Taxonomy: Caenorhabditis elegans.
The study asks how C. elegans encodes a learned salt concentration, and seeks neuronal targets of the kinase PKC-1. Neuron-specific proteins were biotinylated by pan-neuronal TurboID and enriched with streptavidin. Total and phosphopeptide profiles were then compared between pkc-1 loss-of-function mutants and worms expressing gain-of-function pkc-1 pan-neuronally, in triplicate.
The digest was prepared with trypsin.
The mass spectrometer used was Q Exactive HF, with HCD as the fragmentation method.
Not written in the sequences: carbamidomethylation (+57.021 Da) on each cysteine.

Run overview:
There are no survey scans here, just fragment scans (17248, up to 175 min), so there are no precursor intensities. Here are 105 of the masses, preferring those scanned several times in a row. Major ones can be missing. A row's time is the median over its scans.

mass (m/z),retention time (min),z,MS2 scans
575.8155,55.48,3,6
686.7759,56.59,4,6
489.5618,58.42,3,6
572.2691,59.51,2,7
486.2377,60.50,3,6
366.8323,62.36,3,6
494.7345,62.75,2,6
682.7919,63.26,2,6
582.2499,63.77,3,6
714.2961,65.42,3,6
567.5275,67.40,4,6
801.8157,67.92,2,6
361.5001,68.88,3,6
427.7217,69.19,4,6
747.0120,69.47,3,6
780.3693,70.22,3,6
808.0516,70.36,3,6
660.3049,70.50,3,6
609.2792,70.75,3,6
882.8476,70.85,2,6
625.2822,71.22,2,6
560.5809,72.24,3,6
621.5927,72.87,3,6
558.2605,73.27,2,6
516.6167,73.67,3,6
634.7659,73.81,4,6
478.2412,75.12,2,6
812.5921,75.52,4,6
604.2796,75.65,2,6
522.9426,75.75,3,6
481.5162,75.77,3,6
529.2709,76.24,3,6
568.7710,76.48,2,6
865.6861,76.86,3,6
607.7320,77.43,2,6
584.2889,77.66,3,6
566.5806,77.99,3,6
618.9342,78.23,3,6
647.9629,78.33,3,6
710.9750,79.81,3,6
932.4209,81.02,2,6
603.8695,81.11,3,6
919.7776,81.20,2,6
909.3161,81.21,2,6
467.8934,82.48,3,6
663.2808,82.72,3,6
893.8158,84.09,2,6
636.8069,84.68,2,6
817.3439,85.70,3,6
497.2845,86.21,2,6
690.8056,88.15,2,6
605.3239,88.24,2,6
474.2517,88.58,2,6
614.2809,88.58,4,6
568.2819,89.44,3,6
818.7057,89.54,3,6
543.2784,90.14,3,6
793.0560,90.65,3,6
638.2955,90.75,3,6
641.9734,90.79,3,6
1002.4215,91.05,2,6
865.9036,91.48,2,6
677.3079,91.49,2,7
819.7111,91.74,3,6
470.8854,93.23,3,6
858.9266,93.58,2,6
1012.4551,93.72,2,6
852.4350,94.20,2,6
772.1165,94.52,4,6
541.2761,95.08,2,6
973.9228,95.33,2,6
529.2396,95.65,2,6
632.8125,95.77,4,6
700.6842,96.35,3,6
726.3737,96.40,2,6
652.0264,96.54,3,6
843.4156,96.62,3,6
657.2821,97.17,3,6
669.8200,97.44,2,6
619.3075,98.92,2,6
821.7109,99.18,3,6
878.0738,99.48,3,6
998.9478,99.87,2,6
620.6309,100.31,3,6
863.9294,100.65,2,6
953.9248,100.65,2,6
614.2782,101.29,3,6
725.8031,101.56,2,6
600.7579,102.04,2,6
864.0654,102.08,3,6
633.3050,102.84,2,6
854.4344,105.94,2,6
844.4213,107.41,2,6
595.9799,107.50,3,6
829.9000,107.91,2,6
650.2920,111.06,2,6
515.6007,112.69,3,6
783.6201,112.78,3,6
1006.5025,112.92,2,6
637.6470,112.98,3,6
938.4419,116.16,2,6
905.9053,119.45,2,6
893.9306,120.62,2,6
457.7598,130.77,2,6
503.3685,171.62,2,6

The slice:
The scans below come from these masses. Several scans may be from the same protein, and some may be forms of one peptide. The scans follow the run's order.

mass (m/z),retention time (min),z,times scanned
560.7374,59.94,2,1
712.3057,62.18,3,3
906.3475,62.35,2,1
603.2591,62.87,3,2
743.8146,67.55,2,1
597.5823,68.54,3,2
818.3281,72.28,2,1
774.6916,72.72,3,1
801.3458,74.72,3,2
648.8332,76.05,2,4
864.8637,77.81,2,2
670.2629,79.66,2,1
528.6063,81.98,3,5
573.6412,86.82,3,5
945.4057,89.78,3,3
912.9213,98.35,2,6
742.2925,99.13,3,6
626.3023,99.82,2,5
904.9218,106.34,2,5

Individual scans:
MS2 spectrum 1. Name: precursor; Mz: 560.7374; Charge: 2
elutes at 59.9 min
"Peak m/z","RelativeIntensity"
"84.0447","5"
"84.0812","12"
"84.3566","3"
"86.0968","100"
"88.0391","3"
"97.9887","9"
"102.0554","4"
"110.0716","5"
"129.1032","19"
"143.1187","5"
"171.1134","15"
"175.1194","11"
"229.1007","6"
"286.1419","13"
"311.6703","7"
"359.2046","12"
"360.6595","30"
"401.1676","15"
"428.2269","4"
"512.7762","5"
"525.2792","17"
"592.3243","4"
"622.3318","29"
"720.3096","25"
Suggested sequence: IGDDPPS[Phospho]PSR
Probability: 98%
Annotation: y1 at 175.1194, y3 at 359.2046, y6 at 720.3096, y6^2 at 360.6595, b2 at 171.1134, b3 at 286.1419, b4 at 401.1676, y4-H3PO4 at 428.2269, y5-H3PO4 at 525.2792, y6-H3PO4 at 622.3318, y6-H3PO4^2 at 311.6703, a2 at 143.1187, imm L/I at 86.0968, imm D at 88.0391

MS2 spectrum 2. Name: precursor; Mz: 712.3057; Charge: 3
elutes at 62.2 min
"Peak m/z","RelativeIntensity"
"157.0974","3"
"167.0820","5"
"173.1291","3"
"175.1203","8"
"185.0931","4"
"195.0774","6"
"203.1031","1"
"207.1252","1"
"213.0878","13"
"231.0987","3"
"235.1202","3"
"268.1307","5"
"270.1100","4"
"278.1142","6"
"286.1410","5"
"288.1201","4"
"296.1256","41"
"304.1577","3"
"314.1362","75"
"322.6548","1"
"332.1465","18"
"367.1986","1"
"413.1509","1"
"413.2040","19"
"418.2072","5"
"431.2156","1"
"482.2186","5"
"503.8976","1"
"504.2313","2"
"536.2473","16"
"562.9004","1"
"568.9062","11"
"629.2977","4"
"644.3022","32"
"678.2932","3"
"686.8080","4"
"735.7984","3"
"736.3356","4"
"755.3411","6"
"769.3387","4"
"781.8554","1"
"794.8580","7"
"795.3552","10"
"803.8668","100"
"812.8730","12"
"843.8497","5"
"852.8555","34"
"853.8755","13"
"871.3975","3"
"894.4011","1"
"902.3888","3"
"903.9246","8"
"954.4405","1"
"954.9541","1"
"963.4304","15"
Suggested sequence: [Acetyl]-STTVPHDRTETGS[Phospho]PENER
Probability: 85%
Also possible: [Acetyl]-STTVPHDRTET[Phospho]GSPENER [10%]
These differ only in where the modification sits.
Annotation (top candidate): y1 at 175.1203, y3 at 418.2072, y5 at 644.3022, y5^2 at 322.6548, y12^2 at 735.7984, y14^2 at 852.8555, y15^2 at 902.3888, b2 at 231.0987, b3 at 332.1465, b4 at 431.2156, y8-H3PO4 at 871.3975, y11-H3PO4^2 at 629.2977, y12-H3PO4^2 at 686.8080, y13-H3PO4^2 at 755.3411, y14-H3PO4^2 at 803.8668, y14-H2O^2 at 843.8497, y16-H3PO4^2 at 903.9246, y17-H3PO4^2 at 954.4405, b2-H2O at 213.0878, b3-H2O at 314.1362, b4-H2O at 413.2040, a2 at 203.1031, PH-CO internal at 207.1252, PH internal at 235.1202, ETG-H2O internal at 270.1100, ETG internal at 288.1201, PHDRTE internal at 736.3356

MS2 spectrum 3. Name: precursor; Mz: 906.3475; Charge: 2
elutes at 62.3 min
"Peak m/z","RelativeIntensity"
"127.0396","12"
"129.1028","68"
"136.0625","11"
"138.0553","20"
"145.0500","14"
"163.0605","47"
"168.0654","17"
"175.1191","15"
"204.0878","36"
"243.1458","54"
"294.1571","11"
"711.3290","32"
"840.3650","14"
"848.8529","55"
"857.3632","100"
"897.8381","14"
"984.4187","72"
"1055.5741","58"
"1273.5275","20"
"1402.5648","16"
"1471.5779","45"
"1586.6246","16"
Suggested sequence: KNS[Phospho]ESSDGSETQFCR
Probability: 95%
Annotation: y1 at 175.1191, y5 at 711.3290, y6 at 840.3650, y8 at 984.4187, y11 at 1273.5275, y12 at 1402.5648, b2 at 243.1458, y13-H3PO4 at 1471.5779, prec-H3PO4^2 at 857.3632, prec-NH3^2 at 897.8381

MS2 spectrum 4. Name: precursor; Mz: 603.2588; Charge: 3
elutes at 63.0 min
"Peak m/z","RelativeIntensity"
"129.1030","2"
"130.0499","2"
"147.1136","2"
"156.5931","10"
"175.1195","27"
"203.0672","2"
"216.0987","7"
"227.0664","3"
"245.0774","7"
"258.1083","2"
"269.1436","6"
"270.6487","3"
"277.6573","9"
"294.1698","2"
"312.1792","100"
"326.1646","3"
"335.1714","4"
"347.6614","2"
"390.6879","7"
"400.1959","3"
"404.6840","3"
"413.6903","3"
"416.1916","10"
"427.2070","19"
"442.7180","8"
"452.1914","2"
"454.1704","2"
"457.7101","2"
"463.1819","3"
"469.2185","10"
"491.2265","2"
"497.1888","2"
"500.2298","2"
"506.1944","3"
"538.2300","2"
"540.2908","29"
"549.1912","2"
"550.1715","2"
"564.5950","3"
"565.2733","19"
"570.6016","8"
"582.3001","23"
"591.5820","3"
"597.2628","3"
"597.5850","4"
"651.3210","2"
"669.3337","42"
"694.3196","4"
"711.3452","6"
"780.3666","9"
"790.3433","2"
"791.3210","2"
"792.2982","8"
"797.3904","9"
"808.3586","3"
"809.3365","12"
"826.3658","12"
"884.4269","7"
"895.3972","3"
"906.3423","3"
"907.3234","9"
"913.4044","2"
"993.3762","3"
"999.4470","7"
Suggested sequence: QRDS[Phospho]IEDSQEIDHR
Probability: 99%
Annotation: y1 at 175.1195, y2 at 312.1792, y2^2 at 156.5931, y3 at 427.2070, y4 at 540.2908, y4^2 at 270.6487, y5 at 669.3337, y5^2 at 335.1714, y6 at 797.3904, y7 at 884.4269, y7^2 at 442.7180, y8 at 999.4470, y8^2 at 500.2298, b3 at 400.1959, b8^2 at 506.1944, y2-H2O at 294.1698, y5-H2O at 651.3210, y5-H2O^2 at 326.1646, y6-NH3 at 780.3666, y6-NH3^2 at 390.6879, y8-H2O^2 at 491.2265, b4-H3PO4 at 469.2185, b4-NH3 at 550.1715, b5-H3PO4 at 582.3001, b6-H3PO4 at 711.3452, b6-NH3 at 792.2982, b7-H3PO4 at 826.3658, b7-H2O at 906.3423, b7-NH3 at 907.3234, b7-H3PO4^2 at 413.6903, b8-H3PO4 at 913.4044, b8-H2O at 993.3762, b8-H2O^2 at 497.1888, prec-H3PO4^3 at 570.6016, prec-H2O^3 at 597.2628, prec-NH3^3 at 597.5850, DS internal at 203.0672, SQ internal at 216.0987, ED-H2O internal at 227.0664, ED internal at 245.0774, QE internal at 258.1083

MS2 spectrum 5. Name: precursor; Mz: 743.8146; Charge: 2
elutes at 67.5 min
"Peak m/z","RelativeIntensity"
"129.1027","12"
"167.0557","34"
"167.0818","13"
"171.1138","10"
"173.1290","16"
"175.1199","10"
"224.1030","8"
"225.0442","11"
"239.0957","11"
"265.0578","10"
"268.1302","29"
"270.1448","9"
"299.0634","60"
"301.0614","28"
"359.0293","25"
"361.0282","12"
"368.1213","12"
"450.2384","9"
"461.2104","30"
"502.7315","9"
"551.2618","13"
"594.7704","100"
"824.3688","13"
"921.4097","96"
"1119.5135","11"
Suggested sequence: TVS[Phospho]PTPSADSMASR
Probability: 90%
Annotation: y1 at 175.1199, y5 at 551.2618, y8 at 824.3688, y9 at 921.4097, y9^2 at 461.2104, y11 at 1119.5135, b3 at 368.1213, y10-H2O^2 at 502.7315, y12-H3PO4^2 at 594.7704, b3-H3PO4 at 270.1448, a2 at 173.1290, S[Phospho]P internal at 265.0578

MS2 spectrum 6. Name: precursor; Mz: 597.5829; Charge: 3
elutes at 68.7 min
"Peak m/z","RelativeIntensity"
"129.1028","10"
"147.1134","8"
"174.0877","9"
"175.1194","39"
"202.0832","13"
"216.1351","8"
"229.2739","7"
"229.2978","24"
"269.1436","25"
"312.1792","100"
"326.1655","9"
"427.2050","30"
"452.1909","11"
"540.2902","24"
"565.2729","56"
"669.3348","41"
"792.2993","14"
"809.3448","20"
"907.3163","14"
Against scan 4, this peptide measures about 17.03 Da lighter. The peaks in common include scan 4's y1, y2, y3, y4 and y5.
Suggested sequence: [Gln->pyro-Glu]-QRDS[Phospho]IEDSQEIDHR
Probability: 98%
Annotation: y1 at 175.1194, y2 at 312.1792, y3 at 427.2050, y4 at 540.2902, y5 at 669.3348, b6 at 792.2993, b7 at 907.3163, y5-H2O^2 at 326.1655, b4-H3PO4 at 452.1909, b5-H3PO4 at 565.2729, b7-H3PO4 at 809.3448

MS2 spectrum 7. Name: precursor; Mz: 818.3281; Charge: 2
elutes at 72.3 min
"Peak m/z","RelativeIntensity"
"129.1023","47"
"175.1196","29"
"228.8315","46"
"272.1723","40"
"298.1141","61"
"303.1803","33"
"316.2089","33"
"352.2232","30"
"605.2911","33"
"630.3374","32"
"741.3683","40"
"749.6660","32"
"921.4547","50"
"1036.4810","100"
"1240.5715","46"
Suggested sequence: NNS[Phospho]GFDYQQAQGAR
Probability: 90%
Annotation: y1 at 175.1196, y3 at 303.1803, y6 at 630.3374, y8 at 921.4547, y9 at 1036.4810, y11 at 1240.5715, y7-NH3 at 741.3683, b3-H3PO4 at 298.1141

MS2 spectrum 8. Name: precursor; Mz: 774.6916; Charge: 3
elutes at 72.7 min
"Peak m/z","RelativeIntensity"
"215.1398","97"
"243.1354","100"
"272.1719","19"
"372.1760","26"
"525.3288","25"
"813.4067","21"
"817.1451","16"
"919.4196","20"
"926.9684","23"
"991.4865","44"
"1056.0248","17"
Suggested sequence: IEELDENSDTDLQKS[Phospho]PRPR
Probability: 75%
Also possible: IEELDENS[Phospho]DTDLQKSPRPR [10%]; anything else [15%]
These differ only in where the modification sits.
Annotation (top candidate): y2 at 272.1719, y4 at 525.3288, y15^2 at 919.4196, b2 at 243.1354, b3 at 372.1760, y16-H3PO4^2 at 926.9684, y17-H3PO4^2 at 991.4865, y18-H3PO4^2 at 1056.0248, a2 at 215.1398

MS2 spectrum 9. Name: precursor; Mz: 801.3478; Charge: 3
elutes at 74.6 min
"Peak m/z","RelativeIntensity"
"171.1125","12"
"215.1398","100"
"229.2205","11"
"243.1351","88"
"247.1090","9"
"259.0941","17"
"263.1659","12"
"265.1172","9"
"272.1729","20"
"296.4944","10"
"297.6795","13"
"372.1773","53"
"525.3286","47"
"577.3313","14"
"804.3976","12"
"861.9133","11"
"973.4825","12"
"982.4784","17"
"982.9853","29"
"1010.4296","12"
Suggested sequence: IEELDENS[Phospho]DTDLQKS[Phospho]PRPR
Probability: 65%
Also possible: IEELDENSDT[Phospho]DLQKS[Phospho]PRPR [20%]
These differ only in where the modification sits.
Annotation (top candidate): y2 at 272.1729, y4 at 525.3286, y4^2 at 263.1659, b2 at 243.1351, b3 at 372.1773, y5-H3PO4^2 at 297.6795, a2 at 215.1398, EE internal at 259.0941

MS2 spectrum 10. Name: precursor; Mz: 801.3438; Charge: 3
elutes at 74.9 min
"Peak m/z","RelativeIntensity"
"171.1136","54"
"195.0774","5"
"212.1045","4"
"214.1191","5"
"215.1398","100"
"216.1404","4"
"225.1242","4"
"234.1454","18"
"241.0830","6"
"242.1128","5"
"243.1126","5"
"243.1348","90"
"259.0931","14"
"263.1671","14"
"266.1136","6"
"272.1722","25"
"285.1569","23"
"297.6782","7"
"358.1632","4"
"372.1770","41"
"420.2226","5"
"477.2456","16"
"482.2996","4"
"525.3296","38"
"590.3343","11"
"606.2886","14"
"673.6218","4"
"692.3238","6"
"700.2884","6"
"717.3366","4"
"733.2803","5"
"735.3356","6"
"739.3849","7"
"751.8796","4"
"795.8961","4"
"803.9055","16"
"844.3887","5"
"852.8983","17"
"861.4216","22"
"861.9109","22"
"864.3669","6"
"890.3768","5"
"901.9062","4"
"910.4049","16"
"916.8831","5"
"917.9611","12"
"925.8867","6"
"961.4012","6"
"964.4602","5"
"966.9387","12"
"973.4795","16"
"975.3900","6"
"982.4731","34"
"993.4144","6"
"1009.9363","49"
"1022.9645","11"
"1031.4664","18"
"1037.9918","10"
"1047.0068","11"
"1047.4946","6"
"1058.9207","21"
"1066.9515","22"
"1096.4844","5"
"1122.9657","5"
Suggested sequence: IEELDENS[Phospho]DTDLQKS[Phospho]PRPR
Probability: 98%
Annotation: y2 at 272.1722, y4 at 525.3296, y4^2 at 263.1671, y5 at 692.3238, b2 at 243.1348, b3 at 372.1770, y5-H3PO4^2 at 297.6782, y8-H3PO4^2 at 482.2996, y10-H3PO4^2 at 590.3343, y14-H3PO4^2 at 852.8983, y15-H3PO4^2 at 910.4049, y16-H3PO4^2 at 966.9387, y17-H3PO4^2 at 1031.4664, b2-H2O at 225.1242, b15-H3PO4^2 at 890.3768, a2 at 215.1398, EE-H2O internal at 241.0830, EE internal at 259.0931, ELD internal at 358.1632

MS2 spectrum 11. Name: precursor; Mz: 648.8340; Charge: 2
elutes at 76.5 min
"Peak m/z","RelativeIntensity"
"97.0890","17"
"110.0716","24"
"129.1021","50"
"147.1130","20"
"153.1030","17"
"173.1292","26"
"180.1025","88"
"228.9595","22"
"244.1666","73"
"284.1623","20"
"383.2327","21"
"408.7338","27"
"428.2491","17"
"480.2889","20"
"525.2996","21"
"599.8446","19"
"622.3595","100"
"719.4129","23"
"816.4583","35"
Suggested sequence: VSLT[Phospho]PPPPPPSK
Probability: 80%
Also possible: VS[Phospho]LTPPPPPPSK [15%]
These differ only in where the modification sits.
Annotation (top candidate): y1 at 147.1130, y4 at 428.2491, y5 at 525.2996, y6 at 622.3595, y7 at 719.4129, y8 at 816.4583, y8^2 at 408.7338, y1-H2O at 129.1021, b4-H3PO4 at 383.2327, b5-H3PO4 at 480.2889, prec-H3PO4^2 at 599.8446

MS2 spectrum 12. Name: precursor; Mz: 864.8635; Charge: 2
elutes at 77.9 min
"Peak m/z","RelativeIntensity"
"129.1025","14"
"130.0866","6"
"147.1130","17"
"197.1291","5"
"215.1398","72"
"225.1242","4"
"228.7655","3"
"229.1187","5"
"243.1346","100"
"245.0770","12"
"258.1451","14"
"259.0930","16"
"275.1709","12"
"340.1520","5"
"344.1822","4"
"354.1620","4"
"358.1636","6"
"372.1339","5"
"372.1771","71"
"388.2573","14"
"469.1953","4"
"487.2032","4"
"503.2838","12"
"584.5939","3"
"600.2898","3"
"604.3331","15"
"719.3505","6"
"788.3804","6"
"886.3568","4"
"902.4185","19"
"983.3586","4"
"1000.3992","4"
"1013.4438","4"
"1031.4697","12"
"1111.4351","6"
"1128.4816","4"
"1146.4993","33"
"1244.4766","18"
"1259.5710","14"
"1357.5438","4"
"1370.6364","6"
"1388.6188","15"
Suggested sequence: IEELDENS[Phospho]DTDLQK
Probability: 99%
Annotation: y1 at 147.1130, y2 at 275.1709, y3 at 388.2573, y4 at 503.2838, y5 at 604.3331, y6 at 719.3505, y7 at 886.3568, y8 at 1000.3992, y10 at 1244.4766, y11 at 1357.5438, b2 at 243.1346, b3 at 372.1771, b5 at 600.2898, y1-H2O at 129.1025, y1-NH3 at 130.0866, y2-NH3 at 258.1451, y7-H3PO4 at 788.3804, y8-H3PO4 at 902.4185, y9-H3PO4 at 1031.4697, y9-H2O at 1111.4351, y10-H3PO4 at 1146.4993, y11-H3PO4 at 1259.5710, y12-H3PO4 at 1388.6188, b2-H2O at 225.1242, b3-H2O at 354.1620, b10-H3PO4 at 1128.4816, a2 at 215.1398, a3 at 344.1822, LD internal at 229.1187, DE internal at 245.0770, EE internal at 259.0930, ELD-H2O internal at 340.1520, ELD internal at 358.1636, EELD internal at 487.2032

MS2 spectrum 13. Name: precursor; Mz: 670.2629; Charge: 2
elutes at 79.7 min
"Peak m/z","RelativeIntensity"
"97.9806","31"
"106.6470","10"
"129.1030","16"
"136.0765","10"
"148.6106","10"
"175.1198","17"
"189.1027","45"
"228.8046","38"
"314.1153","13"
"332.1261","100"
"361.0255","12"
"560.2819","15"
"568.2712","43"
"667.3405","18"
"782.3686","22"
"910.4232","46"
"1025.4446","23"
Suggested sequence: S[Phospho]FDQDVTYER
Probability: 99%
Annotation: y1 at 175.1198, y4 at 568.2712, y5 at 667.3405, y6 at 782.3686, y7 at 910.4232, y8 at 1025.4446, b3-H3PO4 at 332.1261, imm Y at 136.0765

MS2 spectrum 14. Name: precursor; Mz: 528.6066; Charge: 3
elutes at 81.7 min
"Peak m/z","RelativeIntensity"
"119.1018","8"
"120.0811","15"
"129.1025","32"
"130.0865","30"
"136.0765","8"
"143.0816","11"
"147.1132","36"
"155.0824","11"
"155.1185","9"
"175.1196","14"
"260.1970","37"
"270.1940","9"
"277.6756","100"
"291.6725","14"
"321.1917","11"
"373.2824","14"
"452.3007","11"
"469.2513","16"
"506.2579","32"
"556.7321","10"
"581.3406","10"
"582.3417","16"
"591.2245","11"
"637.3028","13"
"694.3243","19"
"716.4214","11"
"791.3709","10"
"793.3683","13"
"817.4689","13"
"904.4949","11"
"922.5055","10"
Suggested sequence: RKDS[Phospho]ISTEDVILK
Probability: 98%
Annotation: y1 at 147.1132, y2 at 260.1970, y3 at 373.2824, y6 at 716.4214, y7 at 817.4689, y8 at 904.4949, b9^2 at 556.7321, y1-H2O at 129.1025, y1-NH3 at 130.0865, b4-H3PO4 at 469.2513, b5-H3PO4 at 582.3417, b5-H3PO4^2 at 291.6725

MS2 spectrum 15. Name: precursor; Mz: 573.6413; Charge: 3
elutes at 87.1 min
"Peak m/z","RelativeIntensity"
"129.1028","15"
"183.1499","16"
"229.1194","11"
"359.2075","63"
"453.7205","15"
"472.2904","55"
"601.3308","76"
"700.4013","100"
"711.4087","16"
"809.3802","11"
Suggested sequence: KKT[Phospho]IEEPIVEIPSR
Probability: 99%
Annotation: y3 at 359.2075, y4 at 472.2904, y5 at 601.3308, y6 at 700.4013, b2^2 at 129.1028, b6 at 809.3802, b7^2 at 453.7205, b6-H3PO4 at 711.4087, VE internal at 229.1194

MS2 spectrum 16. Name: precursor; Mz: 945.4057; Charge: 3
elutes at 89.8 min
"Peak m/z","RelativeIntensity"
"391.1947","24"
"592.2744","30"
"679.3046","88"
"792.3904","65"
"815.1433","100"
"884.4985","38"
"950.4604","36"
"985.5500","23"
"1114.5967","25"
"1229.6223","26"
Suggested sequence: RPGPVYTITEDES[Phospho]EDDGTLSNSESR
Probability: 90%
Annotation: y3 at 391.1947, y5 at 592.2744, y6 at 679.3046, y7 at 792.3904, y9 at 950.4604, b8 at 884.4985, b9 at 985.5500, b10 at 1114.5967, b11 at 1229.6223

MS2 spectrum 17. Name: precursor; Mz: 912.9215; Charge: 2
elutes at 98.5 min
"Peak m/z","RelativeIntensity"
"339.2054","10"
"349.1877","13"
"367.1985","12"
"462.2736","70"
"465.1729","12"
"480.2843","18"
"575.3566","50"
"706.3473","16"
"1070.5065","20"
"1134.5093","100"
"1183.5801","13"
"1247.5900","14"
Suggested sequence: SS[Phospho]PLLIPSEDPVM[Oxidation]ESK
Probability: 80%
Also possible: S[Phospho]SPLLIPSEDPVM[Oxidation]ESK [10%]
These differ only in where the modification sits.
Annotation (top candidate): y6 at 706.3473, y10 at 1134.5093, y11 at 1247.5900, b4 at 465.1729, y10-CH4SO at 1070.5065, y11-CH4SO at 1183.5801, b4-H3PO4 at 367.1985, b5-H3PO4 at 480.2843

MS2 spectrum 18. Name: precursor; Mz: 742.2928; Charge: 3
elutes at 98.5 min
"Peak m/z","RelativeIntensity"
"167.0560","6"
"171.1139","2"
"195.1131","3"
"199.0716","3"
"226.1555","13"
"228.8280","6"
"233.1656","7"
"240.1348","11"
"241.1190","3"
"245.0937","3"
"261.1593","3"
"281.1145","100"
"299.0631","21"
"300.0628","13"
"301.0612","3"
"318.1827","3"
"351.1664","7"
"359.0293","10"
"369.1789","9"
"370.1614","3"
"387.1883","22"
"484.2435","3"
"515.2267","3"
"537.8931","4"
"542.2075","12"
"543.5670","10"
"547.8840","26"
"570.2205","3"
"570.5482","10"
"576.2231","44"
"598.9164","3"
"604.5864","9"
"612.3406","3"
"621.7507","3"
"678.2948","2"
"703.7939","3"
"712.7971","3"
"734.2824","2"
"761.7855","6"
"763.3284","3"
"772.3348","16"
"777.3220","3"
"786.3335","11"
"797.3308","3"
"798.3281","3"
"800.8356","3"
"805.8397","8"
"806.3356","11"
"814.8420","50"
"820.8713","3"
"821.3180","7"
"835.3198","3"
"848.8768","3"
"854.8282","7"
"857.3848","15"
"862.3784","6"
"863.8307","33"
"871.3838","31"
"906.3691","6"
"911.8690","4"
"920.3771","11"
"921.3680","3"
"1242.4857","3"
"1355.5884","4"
Suggested sequence: no peptide assigned

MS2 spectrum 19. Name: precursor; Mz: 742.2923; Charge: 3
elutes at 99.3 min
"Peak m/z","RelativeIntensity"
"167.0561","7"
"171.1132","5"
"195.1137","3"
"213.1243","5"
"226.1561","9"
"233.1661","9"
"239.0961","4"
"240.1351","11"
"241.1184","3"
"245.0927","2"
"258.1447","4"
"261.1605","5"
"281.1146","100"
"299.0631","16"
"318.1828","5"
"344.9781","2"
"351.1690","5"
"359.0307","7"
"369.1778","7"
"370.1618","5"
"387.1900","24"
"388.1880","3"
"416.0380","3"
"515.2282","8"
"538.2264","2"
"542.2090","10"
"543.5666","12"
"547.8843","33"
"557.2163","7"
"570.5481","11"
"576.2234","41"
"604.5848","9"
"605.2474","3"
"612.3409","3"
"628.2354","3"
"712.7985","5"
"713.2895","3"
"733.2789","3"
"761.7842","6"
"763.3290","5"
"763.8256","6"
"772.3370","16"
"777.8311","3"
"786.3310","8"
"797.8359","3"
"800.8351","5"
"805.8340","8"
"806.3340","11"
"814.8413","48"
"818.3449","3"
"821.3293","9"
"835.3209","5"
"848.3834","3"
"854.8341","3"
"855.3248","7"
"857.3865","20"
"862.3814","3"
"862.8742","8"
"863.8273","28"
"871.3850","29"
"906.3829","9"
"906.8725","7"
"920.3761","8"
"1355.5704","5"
Suggested sequence: M[Oxidation]TTTSSDELPRQADDDS[Phospho]MK selected as M+1
Probability: 35%
Also possible: MTTTSSDELPRQADDDS[Phospho]M[Oxidation]K selected as M+1 [5%]; anything else [60%]
These differ only in where the modification sits.
Annotation (top candidate): y11 at 1355.5704, b5 at 538.2264, y14-NH3^2 at 835.3209, b4-CH4SO at 387.1900

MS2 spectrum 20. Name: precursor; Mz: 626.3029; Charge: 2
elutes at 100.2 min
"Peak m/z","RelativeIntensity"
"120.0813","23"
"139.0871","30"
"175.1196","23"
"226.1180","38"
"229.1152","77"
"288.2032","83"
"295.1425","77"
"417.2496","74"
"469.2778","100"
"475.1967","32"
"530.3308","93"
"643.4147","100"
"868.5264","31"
Suggested sequence: ESS[Phospho]PQLLELR
Probability: 95%
Annotation: y1 at 175.1196, y2 at 288.2032, y3 at 417.2496, y4 at 530.3308, y5 at 643.4147, y7 at 868.5264, y8-H3PO4^2 at 469.2778, PQ internal at 226.1180

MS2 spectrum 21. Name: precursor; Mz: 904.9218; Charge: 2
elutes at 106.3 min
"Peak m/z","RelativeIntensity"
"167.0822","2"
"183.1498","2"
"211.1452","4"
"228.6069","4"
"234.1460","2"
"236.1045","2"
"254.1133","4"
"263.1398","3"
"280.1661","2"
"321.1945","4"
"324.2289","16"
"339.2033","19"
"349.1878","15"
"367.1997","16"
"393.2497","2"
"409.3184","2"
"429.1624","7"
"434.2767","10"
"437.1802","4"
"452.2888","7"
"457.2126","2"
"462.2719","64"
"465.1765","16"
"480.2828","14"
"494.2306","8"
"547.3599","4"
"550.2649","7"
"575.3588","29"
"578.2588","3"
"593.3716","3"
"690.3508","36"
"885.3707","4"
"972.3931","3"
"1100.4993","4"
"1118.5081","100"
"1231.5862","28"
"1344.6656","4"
Suggested sequence: SS[Phospho]PLLIPSEDPVMESK
Probability: 70%
Also possible: S[Phospho]SPLLIPSEDPVMESK [20%]
These differ only in where the modification sits.
Annotation (top candidate): y2 at 234.1460, y4 at 494.2306, y6 at 690.3508, y10 at 1118.5081, y11 at 1231.5862, y12 at 1344.6656, b4 at 465.1765, b5 at 578.2588, y10-H2O at 1100.4993, b3-H3PO4 at 254.1133, b4-H3PO4 at 367.1997, b5-H3PO4 at 480.2828, b6-H3PO4 at 593.3716, a4 at 437.1802, a5 at 550.2649, PL-CO internal at 183.1498, PL internal at 211.1452, PLL internal at 324.2289, PSED internal at 429.1624, PVME internal at 457.2126

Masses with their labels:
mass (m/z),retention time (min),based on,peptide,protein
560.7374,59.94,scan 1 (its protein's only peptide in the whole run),IGDDPPS[Phospho]PSR,Activating signal cointegrator 1 complex subunit 3 (Q9XWI1) (rests on one peptide)
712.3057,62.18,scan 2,[Acetyl]-STTVPHDRTETGS[Phospho]PENER (site uncertain),unc-132
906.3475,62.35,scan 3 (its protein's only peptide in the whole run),KNS[Phospho]ESSDGSETQFCR,rbg-2 (rests on one peptide)
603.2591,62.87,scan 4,QRDS[Phospho]IEDSQEIDHR,cla-1
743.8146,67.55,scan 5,TVS[Phospho]PTPSADSMASR,cla-1
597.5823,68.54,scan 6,[Gln->pyro-Glu]-QRDS[Phospho]IEDSQEIDHR,cla-1
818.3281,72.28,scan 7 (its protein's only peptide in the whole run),NNS[Phospho]GFDYQQAQGAR,sqd-1 (rests on one peptide)
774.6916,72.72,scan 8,IEELDENSDTDLQKS[Phospho]PRPR (site uncertain),T19C3.4
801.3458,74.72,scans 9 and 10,IEELDENS[Phospho]DTDLQKS[Phospho]PRPR,T19C3.4
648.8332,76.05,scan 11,VSLT[Phospho]PPPPPPSK (site uncertain),cla-1
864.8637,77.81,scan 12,IEELDENS[Phospho]DTDLQK,T19C3.4
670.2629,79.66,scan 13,S[Phospho]FDQDVTYER,cla-1
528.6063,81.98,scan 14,RKDS[Phospho]ISTEDVILK,pcaf-1
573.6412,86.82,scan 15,KKT[Phospho]IEEPIVEIPSR,cla-1
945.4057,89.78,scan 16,RPGPVYTITEDES[Phospho]EDDGTLSNSESR,cla-1
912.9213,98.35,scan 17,SS[Phospho]PLLIPSEDPVM[Oxidation]ESK (site uncertain),cla-1
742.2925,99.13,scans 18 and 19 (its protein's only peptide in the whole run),M[Oxidation]TTTSSDELPRQADDDS[Phospho]MK selected as M+1 (only a guess),"gck-1, if the peptide is right (rests on one peptide)"
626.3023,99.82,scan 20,ESS[Phospho]PQLLELR,pcaf-1
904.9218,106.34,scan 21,SS[Phospho]PLLIPSEDPVMESK (site uncertain),cla-1

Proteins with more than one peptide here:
- Scans 4, 5, 6, 11, 13, 15, 16, 17 and 21: 7 peptides of Protein clarinet (cla-1, W6RTA4). These scans cover residues 86-99, 550-559, 1970-1985, 3953-3964, 5514-5527, 6271-6284 and 7405-7429 of its 8922 residues.
- Scans 8, 9, 10 and 12: 2 peptides of Uncharacterized protein T19C3.4 (T19C3.4, Q10010). These scans cover residues 173-191 of its 229 residues.
- Scans 14 and 20: 2 peptides of histone acetyltransferase (pcaf-1, Q9N3S7). These scans cover residues 306-318 and 617-626 of its 767 residues.